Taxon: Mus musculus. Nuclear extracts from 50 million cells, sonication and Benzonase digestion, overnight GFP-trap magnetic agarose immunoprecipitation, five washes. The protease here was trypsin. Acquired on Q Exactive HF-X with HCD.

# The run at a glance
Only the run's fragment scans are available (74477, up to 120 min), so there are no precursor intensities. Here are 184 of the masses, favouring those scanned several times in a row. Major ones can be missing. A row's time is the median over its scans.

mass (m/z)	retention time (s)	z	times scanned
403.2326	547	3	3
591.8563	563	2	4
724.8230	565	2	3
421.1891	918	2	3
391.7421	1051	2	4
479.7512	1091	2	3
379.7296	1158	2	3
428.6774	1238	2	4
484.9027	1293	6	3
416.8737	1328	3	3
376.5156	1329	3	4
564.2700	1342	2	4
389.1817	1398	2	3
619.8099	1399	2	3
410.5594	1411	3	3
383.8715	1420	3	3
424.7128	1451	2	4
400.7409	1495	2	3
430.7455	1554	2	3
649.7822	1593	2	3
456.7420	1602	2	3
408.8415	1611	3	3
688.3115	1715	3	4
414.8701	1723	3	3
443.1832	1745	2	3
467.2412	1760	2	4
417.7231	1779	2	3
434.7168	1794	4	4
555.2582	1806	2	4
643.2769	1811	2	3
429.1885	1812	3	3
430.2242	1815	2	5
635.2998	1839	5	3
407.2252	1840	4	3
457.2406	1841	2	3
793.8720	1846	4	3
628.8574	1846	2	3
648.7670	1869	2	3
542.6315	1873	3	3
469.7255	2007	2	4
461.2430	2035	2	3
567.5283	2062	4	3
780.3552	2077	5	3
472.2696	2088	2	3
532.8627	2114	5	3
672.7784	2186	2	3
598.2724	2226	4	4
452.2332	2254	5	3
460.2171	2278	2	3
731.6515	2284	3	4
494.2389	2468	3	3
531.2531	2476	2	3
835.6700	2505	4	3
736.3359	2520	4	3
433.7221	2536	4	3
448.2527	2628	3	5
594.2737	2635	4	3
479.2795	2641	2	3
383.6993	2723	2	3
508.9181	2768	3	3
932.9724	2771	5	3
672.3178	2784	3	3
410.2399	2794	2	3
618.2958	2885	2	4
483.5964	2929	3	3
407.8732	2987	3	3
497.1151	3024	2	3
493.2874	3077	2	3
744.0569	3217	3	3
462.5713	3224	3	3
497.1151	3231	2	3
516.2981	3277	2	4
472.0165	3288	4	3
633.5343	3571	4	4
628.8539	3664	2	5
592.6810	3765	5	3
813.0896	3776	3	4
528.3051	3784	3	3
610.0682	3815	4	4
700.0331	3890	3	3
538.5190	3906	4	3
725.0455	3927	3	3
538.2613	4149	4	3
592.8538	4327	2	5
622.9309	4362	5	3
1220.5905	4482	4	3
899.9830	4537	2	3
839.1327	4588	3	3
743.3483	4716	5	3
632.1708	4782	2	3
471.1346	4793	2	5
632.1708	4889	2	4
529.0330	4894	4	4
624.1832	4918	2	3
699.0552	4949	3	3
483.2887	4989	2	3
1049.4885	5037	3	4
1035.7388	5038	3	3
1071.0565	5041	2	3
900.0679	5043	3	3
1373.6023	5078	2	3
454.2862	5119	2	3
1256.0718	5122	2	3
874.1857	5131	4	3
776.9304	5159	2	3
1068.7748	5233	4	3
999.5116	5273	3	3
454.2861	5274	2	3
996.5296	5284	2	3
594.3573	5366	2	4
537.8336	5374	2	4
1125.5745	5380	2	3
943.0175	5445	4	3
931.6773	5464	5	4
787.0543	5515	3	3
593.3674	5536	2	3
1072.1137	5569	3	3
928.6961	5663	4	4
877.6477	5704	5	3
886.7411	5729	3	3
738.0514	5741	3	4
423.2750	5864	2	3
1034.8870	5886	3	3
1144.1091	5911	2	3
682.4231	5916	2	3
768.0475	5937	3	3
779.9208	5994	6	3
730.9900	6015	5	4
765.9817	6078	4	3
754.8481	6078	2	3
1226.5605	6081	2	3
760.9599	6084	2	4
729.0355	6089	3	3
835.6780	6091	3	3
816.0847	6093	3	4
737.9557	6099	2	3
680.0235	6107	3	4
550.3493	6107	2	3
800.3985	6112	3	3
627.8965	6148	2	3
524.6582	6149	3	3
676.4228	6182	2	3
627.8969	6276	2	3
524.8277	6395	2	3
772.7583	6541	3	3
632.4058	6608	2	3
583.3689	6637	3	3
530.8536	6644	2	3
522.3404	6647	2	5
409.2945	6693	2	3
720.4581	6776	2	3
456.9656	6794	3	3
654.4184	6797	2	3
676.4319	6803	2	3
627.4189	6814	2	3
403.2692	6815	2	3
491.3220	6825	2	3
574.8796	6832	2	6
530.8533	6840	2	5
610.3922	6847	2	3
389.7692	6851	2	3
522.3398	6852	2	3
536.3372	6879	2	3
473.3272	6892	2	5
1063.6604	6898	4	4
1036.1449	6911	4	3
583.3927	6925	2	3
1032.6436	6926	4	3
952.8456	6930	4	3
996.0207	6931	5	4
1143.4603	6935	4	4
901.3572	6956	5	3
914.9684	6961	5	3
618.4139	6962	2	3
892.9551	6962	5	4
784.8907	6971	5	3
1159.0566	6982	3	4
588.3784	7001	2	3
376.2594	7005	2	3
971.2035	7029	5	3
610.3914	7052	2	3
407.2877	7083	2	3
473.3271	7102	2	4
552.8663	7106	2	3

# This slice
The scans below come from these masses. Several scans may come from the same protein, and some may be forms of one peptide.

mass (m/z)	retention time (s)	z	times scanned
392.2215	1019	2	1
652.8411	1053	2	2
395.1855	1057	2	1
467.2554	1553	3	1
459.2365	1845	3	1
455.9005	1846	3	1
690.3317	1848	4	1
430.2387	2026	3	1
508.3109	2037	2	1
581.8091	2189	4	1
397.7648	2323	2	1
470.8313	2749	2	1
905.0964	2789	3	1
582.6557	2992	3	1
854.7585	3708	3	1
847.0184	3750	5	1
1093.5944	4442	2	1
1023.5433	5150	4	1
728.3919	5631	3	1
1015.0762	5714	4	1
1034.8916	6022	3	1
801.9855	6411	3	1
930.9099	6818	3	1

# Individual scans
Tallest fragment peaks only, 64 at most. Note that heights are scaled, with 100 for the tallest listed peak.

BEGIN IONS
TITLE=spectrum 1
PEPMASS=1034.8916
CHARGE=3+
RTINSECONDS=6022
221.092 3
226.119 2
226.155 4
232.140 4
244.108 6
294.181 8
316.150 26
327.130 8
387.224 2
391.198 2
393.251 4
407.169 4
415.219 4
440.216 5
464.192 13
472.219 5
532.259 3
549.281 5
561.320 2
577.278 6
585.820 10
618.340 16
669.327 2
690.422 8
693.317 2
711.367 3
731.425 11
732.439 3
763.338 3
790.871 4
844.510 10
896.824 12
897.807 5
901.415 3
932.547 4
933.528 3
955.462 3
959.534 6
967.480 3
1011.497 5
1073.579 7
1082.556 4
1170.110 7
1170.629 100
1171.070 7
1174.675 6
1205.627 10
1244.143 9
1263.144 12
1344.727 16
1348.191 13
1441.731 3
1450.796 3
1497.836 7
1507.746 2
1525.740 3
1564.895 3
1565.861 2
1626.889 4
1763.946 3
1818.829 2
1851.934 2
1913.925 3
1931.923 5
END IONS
Marked peaks:
294.18 y2 +FK
393.25 y3 +V
690.42 y6 +PTV
932.55 y8 +EL
1174.68 y10 +NK
1344.73 y22(2+)
1450.80 y24(2+) +LV
316.15 b3 +SDL
415.22 b4 +V
387.22 a4
Candidates: {"SDLVPKENLENWLNYLNKELPTVVFK": 0.90}
Protein: Guanine nucleotide-binding protein-like 3 (Gnl3, Q8CI11)

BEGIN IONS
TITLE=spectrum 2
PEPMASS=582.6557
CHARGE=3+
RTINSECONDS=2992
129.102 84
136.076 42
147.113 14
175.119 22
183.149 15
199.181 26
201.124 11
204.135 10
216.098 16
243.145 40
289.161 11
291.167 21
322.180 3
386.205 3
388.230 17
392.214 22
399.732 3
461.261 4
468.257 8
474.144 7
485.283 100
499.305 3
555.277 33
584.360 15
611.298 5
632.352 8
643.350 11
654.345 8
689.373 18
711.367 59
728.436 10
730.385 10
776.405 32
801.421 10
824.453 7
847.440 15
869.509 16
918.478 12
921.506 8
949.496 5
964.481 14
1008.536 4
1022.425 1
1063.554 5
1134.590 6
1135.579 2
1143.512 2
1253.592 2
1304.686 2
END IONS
Marked peaks:
147.11 y1 +K
643.35 y5
322.18 y5(2+)
730.39 y6 +S
801.42 y7 +A
964.48 y8 +Y
1063.55 y9 +V
1134.59 y10 +A
1304.69 y12 +GL
129.10 y1-H2O
392.21 y7-H2O(2+)
199.18 a2
386.21 internal LSQG
136.08 Y immonium
Candidates: {"LLSQGLAVYASPENRK": 0.98}
Protein: Large ribosomal subunit protein bL9m (Mrpl9, Q99N94)

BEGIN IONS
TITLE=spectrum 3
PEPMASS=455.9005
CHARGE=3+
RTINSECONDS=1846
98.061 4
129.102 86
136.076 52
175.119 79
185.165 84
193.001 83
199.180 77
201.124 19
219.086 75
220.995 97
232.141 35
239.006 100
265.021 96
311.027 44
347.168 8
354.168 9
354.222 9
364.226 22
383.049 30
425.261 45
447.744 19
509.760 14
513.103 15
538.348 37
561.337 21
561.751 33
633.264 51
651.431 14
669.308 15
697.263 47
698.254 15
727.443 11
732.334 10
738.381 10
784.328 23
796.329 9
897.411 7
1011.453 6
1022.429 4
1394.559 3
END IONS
Marked peaks:
175.12 y1 +R
232.14 y2 +G
347.17 y3 +D
669.31 y6 +ANH
784.33 y7 +D
897.41 y8 +L
1011.45 y9 +N
561.75 y10-NH3(2+)
199.18 a2
Candidates: {"LIQNLDANHDGR": 0.99}
Protein: Protein S100-A16 (S100a16, Q9D708)

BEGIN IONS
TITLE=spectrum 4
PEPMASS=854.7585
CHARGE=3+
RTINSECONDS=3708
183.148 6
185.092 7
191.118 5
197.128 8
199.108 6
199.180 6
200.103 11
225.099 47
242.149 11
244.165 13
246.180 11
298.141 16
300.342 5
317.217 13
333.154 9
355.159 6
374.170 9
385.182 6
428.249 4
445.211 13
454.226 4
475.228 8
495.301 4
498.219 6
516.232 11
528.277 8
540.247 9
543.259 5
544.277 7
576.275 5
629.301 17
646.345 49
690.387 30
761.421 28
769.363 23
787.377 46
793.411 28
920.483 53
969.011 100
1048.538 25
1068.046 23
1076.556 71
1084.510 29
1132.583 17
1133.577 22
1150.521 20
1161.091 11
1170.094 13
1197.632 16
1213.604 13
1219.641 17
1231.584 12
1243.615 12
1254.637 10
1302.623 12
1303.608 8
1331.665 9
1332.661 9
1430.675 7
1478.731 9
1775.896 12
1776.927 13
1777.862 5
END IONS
Marked peaks:
246.18 y2 +VK
317.22 y3 +A
690.39 y6 +PFE
761.42 y7 +A
1132.58 y10 +ENK
1775.90 y16
225.10 b2 +HS
629.30 b6
787.38 b8 +SA
1084.51 b11 +PAE
1231.58 b12 +F
1302.62 b13 +A
1430.68 b14 +Q
428.25 y4-H2O
1243.62 y11-NH3
1161.09 y22-NH3(2+)
498.22 b5-H2O
769.36 b8-H2O
385.18 b8-H2O(2+)
1150.52 b22-NH3(2+)
298.14 internal PAE
374.17 internal PFE
445.21 internal PAEF
544.28 internal PFEAV
1133.58 y10 M+1
Candidates: {"HSGSFLSAPAEFAQENKAPFEAVK": 0.90}
Protein: Lysine-specific demethylase 3B (Kdm3b, Q6ZPY7)

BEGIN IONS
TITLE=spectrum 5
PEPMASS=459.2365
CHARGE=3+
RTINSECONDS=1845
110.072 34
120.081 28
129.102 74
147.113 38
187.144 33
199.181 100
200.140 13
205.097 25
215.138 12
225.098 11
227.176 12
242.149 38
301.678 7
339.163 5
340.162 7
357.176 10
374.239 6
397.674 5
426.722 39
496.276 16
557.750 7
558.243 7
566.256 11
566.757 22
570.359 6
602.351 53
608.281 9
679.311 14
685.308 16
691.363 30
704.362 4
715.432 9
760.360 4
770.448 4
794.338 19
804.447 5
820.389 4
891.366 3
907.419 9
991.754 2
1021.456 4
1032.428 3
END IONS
Relative to scan 3, this peptide measures about 10.01 Da heavier. Moved by the same mass: that scan's y2 to 242.15, y3 to 357.18, y6 to 679.31, y7 to 794.34, y8 to 907.42.
Marked peaks:
242.15 y2 +GR[Label:13C(6)15N(4)]
357.18 y3 +D
608.28 y5 +NH
679.31 y6 +A
340.16 y6(2+)
794.34 y7 +D
397.67 y7(2+)
907.42 y8 +L
1021.46 y9 +N
227.18 b2 +LI
339.16 y3-H2O
566.26 y10-H2O(2+)
566.76 y10-NH3(2+)
199.18 a2
110.07 H immonium
Candidates: {"LIQNLDANHDGR[Label:13C(6)15N(4)]": 0.99}
Protein: Protein S100-A16 (S100a16, Q9D708)

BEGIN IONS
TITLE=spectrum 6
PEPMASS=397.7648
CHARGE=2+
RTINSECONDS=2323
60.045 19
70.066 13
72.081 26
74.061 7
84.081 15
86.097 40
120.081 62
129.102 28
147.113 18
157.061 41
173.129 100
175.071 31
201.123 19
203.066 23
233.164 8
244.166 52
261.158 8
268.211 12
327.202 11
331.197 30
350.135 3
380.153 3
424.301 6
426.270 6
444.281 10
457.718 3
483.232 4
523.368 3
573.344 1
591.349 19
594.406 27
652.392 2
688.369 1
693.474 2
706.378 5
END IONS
Marked peaks: no ion series assigned
Candidates: none found

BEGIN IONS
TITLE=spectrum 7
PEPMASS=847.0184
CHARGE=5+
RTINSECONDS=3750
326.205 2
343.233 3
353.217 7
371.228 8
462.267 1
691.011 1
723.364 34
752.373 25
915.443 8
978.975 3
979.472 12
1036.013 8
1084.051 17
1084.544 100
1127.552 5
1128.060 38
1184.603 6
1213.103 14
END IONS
Marked peaks: no ion series assigned
Candidates: no peptide assigned

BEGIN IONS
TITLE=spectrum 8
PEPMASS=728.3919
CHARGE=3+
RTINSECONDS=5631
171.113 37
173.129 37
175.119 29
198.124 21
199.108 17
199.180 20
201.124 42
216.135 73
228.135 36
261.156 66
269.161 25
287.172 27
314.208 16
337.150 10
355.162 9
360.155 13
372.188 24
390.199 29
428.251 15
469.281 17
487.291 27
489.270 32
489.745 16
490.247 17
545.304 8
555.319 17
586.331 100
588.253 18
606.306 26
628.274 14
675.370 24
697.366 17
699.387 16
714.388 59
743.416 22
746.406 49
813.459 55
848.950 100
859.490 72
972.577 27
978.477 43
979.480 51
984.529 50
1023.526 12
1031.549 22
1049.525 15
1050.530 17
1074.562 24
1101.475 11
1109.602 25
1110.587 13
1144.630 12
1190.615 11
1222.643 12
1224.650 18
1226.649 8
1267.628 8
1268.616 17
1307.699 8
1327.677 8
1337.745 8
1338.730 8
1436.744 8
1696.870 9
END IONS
Marked peaks:
261.16 y2 +NK
390.20 y3 +E
489.27 y4 +V
675.37 y6 +SV
746.41 y7 +A
859.49 y8 +I
972.58 y9 +I
555.32 y10(2+) +H
1224.65 y11 +D
1337.75 y12 +L
848.95 y15(2+) +PDF
984.53 y18(2+) +ASL
699.39 y19(3+) +K
216.14 b2 +SK
287.17 b3 +A
487.29 b5 +SL
606.31 b11(2+)
372.19 y3-H2O
198.12 b2-H2O
199.11 b2-NH3
269.16 b3-H2O
469.28 b5-H2O
173.13 internal SL-CO
201.12 internal SL
360.16 internal PDF
Candidates: {"SKASLPDFLDHIIASVVENK": 0.99}
Protein: Lysine-specific demethylase 3B (Kdm3b, Q6ZPY7)

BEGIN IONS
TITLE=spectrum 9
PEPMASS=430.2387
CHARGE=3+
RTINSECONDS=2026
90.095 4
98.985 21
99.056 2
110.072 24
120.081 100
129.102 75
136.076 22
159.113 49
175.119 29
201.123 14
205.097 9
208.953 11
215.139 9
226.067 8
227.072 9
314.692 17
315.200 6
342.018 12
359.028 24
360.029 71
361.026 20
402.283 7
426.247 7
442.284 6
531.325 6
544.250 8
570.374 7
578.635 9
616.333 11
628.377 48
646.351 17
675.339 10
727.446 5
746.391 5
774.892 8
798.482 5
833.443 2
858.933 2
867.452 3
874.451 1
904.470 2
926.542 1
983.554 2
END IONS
Marked peaks:
175.12 y1 +R
402.28 y3 +KV
531.33 y4 +E
628.38 y5 +P
314.69 y5(2+)
727.45 y6 +V
798.48 y7 +A
926.54 y9 +GA
983.55 y10 +G
205.10 b2 +FG
544.25 b7-H2O
120.08 F immonium
Candidates: {"FGTGGAAVPEKVR": 0.99}
Protein: Elongin-A (Eloa, Q8CB77)

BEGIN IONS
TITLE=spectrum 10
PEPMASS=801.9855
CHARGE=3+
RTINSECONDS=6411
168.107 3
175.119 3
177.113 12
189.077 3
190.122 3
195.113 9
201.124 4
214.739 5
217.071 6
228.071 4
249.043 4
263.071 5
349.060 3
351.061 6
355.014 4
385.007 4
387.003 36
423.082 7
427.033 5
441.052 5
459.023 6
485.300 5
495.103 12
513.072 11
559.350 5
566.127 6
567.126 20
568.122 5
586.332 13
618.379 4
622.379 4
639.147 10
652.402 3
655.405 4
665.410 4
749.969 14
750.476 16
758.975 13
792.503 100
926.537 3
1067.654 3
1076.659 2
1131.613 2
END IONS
Marked peaks: no ion series assigned
Candidates: none found

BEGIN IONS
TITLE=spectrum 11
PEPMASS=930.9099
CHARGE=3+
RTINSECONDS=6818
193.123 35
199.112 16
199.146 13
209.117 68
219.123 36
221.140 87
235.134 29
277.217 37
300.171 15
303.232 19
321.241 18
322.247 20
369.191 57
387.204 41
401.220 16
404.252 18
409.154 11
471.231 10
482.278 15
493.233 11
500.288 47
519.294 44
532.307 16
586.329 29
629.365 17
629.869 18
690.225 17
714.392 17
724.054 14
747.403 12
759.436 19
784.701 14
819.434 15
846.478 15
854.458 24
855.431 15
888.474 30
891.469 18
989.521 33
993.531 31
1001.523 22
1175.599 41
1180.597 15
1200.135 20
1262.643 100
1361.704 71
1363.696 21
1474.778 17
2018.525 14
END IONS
Marked peaks: no ion series assigned
Candidates: none found

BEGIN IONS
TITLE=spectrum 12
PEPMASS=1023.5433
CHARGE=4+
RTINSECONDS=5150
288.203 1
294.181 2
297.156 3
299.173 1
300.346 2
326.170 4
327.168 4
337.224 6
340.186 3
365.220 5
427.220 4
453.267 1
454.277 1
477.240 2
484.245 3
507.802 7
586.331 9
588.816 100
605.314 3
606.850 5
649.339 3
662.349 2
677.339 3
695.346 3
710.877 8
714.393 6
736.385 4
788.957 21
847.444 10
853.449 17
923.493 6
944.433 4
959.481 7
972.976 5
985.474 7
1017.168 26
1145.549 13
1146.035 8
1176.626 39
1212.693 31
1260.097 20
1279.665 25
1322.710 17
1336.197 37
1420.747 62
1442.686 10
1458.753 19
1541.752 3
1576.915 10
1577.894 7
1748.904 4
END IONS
Marked peaks:
736.39 y8
1176.63 y12
588.82 y12(2+)
662.35 y13(2+) +F
1420.75 y14 +P
710.88 y14(2+)
959.48 b9
605.31 b11(2+) +LH
677.34 b13(2+) +SG
484.25 b14(3+) +P
923.49 b18(2+)
1279.67 b25(2+)
853.45 b25(3+)
1336.20 b26(2+) +I
294.18 internal PPV
326.17 internal PLD
327.17 internal PQT
427.22 internal TPLD
Candidates: {"TEGSSLRDLLHSGPGKLPQTPLDTGIPFPPVFSSSSAVAK": 0.90}
Protein: Lysine-specific demethylase 3B (Kdm3b, Q6ZPY7)

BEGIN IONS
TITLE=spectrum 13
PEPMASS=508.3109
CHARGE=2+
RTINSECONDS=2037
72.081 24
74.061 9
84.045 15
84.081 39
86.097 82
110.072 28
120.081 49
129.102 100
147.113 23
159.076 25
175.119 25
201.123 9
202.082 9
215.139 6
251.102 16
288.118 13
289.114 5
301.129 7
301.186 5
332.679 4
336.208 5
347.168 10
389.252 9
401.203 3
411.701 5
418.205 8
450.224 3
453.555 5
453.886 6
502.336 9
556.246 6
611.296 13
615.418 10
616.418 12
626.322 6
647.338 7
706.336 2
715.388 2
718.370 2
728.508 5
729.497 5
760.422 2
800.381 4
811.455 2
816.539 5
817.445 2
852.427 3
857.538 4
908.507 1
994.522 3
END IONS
Marked peaks:
147.11 y1 +K
389.25 y4 +GKG
502.34 y5 +L
615.42 y6 +L
728.51 y7 +L
857.54 y8 +E
159.08 b2 +SA
288.12 b3 +E
401.20 b4 +L
129.10 y1-H2O
84.05 E-H2O immonium
84.08 K-NH3 immonium
86.10 L/I immonium
Candidates: {"SAELLLGKGK": 0.99}
Protein: Lysine-specific demethylase 3B (Kdm3b, Q6ZPY7)

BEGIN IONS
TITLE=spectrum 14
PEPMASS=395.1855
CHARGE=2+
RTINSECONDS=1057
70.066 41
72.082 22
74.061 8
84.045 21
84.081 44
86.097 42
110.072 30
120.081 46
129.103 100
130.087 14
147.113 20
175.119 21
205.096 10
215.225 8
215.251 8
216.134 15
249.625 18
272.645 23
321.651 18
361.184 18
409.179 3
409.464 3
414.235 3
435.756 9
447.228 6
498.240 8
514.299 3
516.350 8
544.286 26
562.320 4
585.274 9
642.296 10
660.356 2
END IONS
Marked peaks: no ion series assigned
Candidates: unidentified

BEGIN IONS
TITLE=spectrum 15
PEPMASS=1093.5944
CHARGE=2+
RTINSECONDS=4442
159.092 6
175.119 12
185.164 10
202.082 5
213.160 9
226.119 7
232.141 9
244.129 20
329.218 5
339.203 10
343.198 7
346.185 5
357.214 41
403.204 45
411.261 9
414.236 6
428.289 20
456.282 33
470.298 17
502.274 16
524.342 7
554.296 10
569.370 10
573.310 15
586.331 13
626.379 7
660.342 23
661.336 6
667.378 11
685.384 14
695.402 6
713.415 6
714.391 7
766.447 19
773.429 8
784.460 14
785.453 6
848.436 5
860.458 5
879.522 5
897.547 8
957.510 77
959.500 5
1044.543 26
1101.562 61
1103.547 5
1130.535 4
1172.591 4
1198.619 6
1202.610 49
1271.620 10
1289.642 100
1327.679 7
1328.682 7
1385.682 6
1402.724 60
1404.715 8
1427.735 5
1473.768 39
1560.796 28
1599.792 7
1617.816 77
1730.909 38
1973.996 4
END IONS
Marked peaks:
175.12 y1 +R
232.14 y2 +G
346.19 y3 +N
403.20 y4 +G
502.27 y5 +V
573.31 y6 +A
660.34 y7 +S
773.43 y8 +L
860.46 y9 +S
957.51 y10 +P
1044.54 y11 +S
1101.56 y12 +G
1202.61 y13 +T
1289.64 y14 +S
1402.72 y15 +L
1473.77 y16 +A
1560.80 y17 +S
1617.82 y18 +G
1730.91 y19 +L
213.16 b2 +LV
357.21 b4 +SG
456.28 b5 +V
569.37 b6 +L
626.38 b7 +G
713.42 b8 +S
784.46 b9 +A
897.55 b10 +L
1271.62 y14-H2O
1599.79 y18-H2O
339.20 b4-H2O
695.40 b8-H2O
766.45 b9-H2O
879.52 b10-H2O
185.16 a2
329.22 a4
428.29 a5
226.12 internal VSG-H2O
244.13 internal VSG
343.20 internal VSGV
Candidates: {"LVSGVLGSALSTGSPSLSAVGNGR": 0.99}
Protein: Lysine-specific demethylase 3B (Kdm3b, Q6ZPY7)

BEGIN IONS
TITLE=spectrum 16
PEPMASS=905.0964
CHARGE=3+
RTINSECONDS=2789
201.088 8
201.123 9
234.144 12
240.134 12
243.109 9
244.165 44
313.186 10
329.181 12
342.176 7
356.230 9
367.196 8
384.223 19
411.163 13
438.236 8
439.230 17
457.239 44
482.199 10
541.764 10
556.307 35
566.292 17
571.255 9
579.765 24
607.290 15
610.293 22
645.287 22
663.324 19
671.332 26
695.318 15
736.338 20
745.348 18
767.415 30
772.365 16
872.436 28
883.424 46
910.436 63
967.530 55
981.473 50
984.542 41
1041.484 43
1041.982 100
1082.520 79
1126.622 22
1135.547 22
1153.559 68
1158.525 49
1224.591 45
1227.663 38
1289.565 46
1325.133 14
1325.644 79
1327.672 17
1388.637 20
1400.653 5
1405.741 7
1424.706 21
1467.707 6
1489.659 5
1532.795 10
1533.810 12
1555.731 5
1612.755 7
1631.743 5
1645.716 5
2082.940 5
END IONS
Marked peaks: no ion series assigned
Candidates: unidentified

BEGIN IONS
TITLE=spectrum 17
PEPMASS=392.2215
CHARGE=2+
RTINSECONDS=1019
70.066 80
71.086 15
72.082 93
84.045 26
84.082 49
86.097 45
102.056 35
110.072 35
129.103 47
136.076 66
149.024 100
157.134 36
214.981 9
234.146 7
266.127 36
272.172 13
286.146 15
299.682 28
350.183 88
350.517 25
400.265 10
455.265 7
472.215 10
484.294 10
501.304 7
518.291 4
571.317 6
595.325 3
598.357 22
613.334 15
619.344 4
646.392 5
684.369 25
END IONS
Marked peaks:
234.15 y2 +SK
484.29 y4 +LH
613.33 y5 +E
684.37 y6 +A
129.10 y1-H2O
595.33 y5-H2O
72.08 V immonium
84.05 E-H2O immonium
84.08 K-NH3 immonium
86.10 L/I immonium
102.06 E immonium
110.07 H immonium
Candidates: {"VAELHSK": 0.80, "another sequence or form": 0.20}
Protein: Ribosome-binding protein 1 (Rrbp1, Q99PL5), if the peptide is right

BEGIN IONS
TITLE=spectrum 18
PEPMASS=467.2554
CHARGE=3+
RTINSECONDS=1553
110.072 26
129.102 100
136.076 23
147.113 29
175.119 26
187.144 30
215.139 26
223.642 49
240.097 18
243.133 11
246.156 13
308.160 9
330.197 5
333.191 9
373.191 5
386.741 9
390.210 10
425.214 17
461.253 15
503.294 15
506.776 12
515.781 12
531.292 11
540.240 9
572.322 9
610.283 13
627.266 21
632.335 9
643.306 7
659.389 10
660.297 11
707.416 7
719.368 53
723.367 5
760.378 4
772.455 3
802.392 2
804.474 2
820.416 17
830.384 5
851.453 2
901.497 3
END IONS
Marked peaks:
147.11 y1 +K
531.29 y4 +QQQ
659.39 y5 +K
330.20 y5(2+)
772.46 y6 +L
386.74 y6(2+)
901.50 y7 +E
515.78 y8(2+) +E
572.32 y9(2+) +L
129.10 y1-H2O
506.78 y8-H2O(2+)
240.10 b2-NH3
610.28 b5-H2O
723.37 b6-H2O
851.45 b7-H2O
461.25 prec-H2O(3+)
Candidates: {"QQLEELKQQQK": 0.99}
Protein: Guanine nucleotide-binding protein-like 3 (Gnl3, Q8CI11)

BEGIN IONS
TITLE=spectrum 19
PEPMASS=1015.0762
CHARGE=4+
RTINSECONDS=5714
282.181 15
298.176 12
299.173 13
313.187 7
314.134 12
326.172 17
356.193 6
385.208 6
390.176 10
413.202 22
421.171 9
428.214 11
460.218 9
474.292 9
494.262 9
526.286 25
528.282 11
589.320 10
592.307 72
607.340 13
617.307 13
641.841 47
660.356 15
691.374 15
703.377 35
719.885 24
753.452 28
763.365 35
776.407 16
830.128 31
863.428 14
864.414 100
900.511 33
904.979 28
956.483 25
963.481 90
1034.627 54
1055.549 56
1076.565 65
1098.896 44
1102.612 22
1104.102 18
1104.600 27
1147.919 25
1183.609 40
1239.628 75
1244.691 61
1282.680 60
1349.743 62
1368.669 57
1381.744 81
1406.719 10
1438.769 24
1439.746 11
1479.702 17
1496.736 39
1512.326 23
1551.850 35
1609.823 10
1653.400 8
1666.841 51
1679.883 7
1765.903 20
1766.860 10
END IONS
Marked peaks:
703.38 y6
1104.10 y19(2+)
1244.69 y22(2+) +PAI
830.13 y22(3+)
1349.74 y24(2+) +PL
1512.33 y27(2+) +PDI
753.45 b7
1034.63 b10 +PAL
1104.60 y19(2+) M+1
Candidates: {"KVPTDVLPALPDIPLPAIHANYRPLPSLELIPSFQPK": 0.60, "another sequence or form": 0.40}
Protein: Elongin-A (Eloa, Q8CB77), if the peptide is right

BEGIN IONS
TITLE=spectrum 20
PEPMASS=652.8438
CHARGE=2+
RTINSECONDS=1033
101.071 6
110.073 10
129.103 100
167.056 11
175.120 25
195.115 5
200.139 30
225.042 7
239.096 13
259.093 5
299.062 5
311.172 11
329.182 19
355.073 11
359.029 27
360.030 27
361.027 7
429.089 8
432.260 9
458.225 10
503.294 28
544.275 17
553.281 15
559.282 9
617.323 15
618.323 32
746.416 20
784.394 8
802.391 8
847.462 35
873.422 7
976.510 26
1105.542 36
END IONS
Marked peaks:
175.12 y1 +R
432.26 y4 +GSL
503.29 y5 +A
618.32 y6 +D
746.42 y7 +K
847.46 y8 +T
976.51 y9 +E
1105.54 y10 +E
553.28 y10(2+)
617.32 y11(2+) +K
200.14 b2 +AK
329.18 b3 +E
458.23 b4 +E
559.28 b5 +T
802.39 b7 +KD
873.42 b8 +A
544.28 y10-H2O(2+)
311.17 b3-H2O
784.39 b7-H2O
259.09 internal EE
Candidates: {"AKEETKDAGSLR": 0.99}
Protein: Lysine-specific demethylase 3B (Kdm3b, Q6ZPY7)

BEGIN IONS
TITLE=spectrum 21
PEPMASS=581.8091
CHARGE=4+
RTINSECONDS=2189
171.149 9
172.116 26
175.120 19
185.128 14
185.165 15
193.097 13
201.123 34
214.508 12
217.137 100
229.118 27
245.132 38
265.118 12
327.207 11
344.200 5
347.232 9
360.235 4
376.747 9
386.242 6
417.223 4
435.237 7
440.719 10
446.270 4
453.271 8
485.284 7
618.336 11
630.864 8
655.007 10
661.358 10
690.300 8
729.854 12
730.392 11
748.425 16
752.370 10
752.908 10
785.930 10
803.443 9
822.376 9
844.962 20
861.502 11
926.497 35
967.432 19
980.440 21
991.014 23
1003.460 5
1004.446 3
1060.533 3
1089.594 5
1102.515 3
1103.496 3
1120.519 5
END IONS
Marked peaks:
748.43 y6
861.50 y7 +L
844.96 y14(2+)
926.50 y15(2+) +Y
991.01 y16(2+) +E
245.13 b2 +ML
344.20 b3 +V
386.24 y3-H2O
785.93 y13-NH3(2+)
217.14 a2
Candidates: {"MLVEYTQNQKEVLSEKEKK": 0.90}
Protein: Regulation of nuclear pre-mRNA domain-containing protein 1B (Rprd1b, Q9CSU0)

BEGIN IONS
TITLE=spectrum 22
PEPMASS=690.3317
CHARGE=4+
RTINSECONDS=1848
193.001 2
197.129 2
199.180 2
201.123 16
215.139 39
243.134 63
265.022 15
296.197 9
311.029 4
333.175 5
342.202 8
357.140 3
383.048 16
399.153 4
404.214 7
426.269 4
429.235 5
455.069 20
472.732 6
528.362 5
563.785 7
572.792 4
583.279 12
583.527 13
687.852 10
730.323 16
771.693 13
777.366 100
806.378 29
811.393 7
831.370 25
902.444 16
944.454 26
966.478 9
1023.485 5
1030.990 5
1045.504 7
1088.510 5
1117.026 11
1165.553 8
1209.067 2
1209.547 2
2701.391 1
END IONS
Marked peaks:
528.36 y4
687.85 y11(2+)
902.44 y15(2+)
966.48 y16(2+) +Q
1030.99 y17(2+) +E
1088.51 y18(2+) +D
1117.03 y19(2+) +G
1165.55 y20(2+) +P
777.37 y20(3+)
1209.07 y21(2+) +S
806.38 y21(3+)
243.13 b2 +LE
342.20 b3 +V
429.24 b4 +S
215.14 a2
357.14 internal SPGD
399.15 internal PGDE
Candidates: {"LEVSPGDEQSNVETREESDEPKRK": 0.90}
Protein: Guanine nucleotide-binding protein-like 3 (Gnl3, Q8CI11)

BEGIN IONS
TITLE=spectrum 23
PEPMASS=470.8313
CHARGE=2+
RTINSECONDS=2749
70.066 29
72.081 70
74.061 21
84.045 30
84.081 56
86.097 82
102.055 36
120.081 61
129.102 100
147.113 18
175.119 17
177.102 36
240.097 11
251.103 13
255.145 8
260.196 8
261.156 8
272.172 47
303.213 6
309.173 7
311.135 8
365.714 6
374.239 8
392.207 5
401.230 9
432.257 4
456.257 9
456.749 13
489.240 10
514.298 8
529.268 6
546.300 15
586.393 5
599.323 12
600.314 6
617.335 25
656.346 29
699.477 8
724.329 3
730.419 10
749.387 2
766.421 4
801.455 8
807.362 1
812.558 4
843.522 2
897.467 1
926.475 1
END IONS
Marked peaks:
147.11 y1 +K
261.16 y2 +N
374.24 y3 +L
586.39 y5 +LV
699.48 y6 +I
812.56 y7 +L
129.10 y1-H2O
72.08 V immonium
84.08 K-NH3 immonium
86.10 L/I immonium
Candidates: {"KLILVLNK": 0.99}
Protein: Guanine nucleotide-binding protein-like 3 (Gnl3, Q8CI11)
Likely interfering peptide: GFKFDETEQALANERK, charge 4, m/z 471.49; its peaks: y2 303.21, y3 432.26, y4 546.30, y5 617.34, b6 724.33, y6 730.42, y7 801.46

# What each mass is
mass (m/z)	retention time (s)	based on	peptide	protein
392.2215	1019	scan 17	VAELHSK (uncertain)	Rrbp1, if the peptide is right
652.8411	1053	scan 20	AKEETKDAGSLR	Kdm3b
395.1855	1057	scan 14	unknown	-
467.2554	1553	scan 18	QQLEELKQQQK	Gnl3
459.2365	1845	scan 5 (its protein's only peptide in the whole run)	LIQNLDANHDGR[Label:13C(6)15N(4)]	S100a16 (rests on one peptide)
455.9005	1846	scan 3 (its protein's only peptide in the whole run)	LIQNLDANHDGR	S100a16 (rests on one peptide)
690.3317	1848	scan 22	LEVSPGDEQSNVETREESDEPKRK	Gnl3
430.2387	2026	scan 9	FGTGGAAVPEKVR	Eloa
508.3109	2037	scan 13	SAELLLGKGK	Kdm3b
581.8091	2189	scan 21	MLVEYTQNQKEVLSEKEKK	Rprd1b
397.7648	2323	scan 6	unknown	-
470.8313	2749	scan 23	KLILVLNK	Gnl3
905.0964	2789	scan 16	unknown	-
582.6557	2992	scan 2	LLSQGLAVYASPENRK	Mrpl9
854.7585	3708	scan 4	HSGSFLSAPAEFAQENKAPFEAVK	Kdm3b
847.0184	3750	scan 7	unknown	-
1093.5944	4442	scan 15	LVSGVLGSALSTGSPSLSAVGNGR	Kdm3b
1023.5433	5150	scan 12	TEGSSLRDLLHSGPGKLPQTPLDTGIPFPPVFSSSSAVAK	Kdm3b
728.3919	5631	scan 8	SKASLPDFLDHIIASVVENK	Kdm3b
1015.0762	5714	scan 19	KVPTDVLPALPDIPLPAIHANYRPLPSLELIPSFQPK (uncertain)	Eloa, if the peptide is right
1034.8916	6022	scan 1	SDLVPKENLENWLNYLNKELPTVVFK	Gnl3
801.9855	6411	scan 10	unknown	-
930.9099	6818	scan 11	unknown	-

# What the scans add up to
- Scans 1, 18, 22 and 23: 4 peptides of Guanine nucleotide-binding protein-like 3 (Gnl3, Q8CI11). These scans cover residues 69-79, 92-115 and 170-203 of its 538 residues.
- Scans 4, 8, 12, 13, 15 and 20: 6 peptides of Lysine-specific demethylase 3B (Kdm3b, Q6ZPY7). These scans cover residues 702-725, 773-796, 853-862, 1234-1245 and 1289-1348 of its 1762 residues.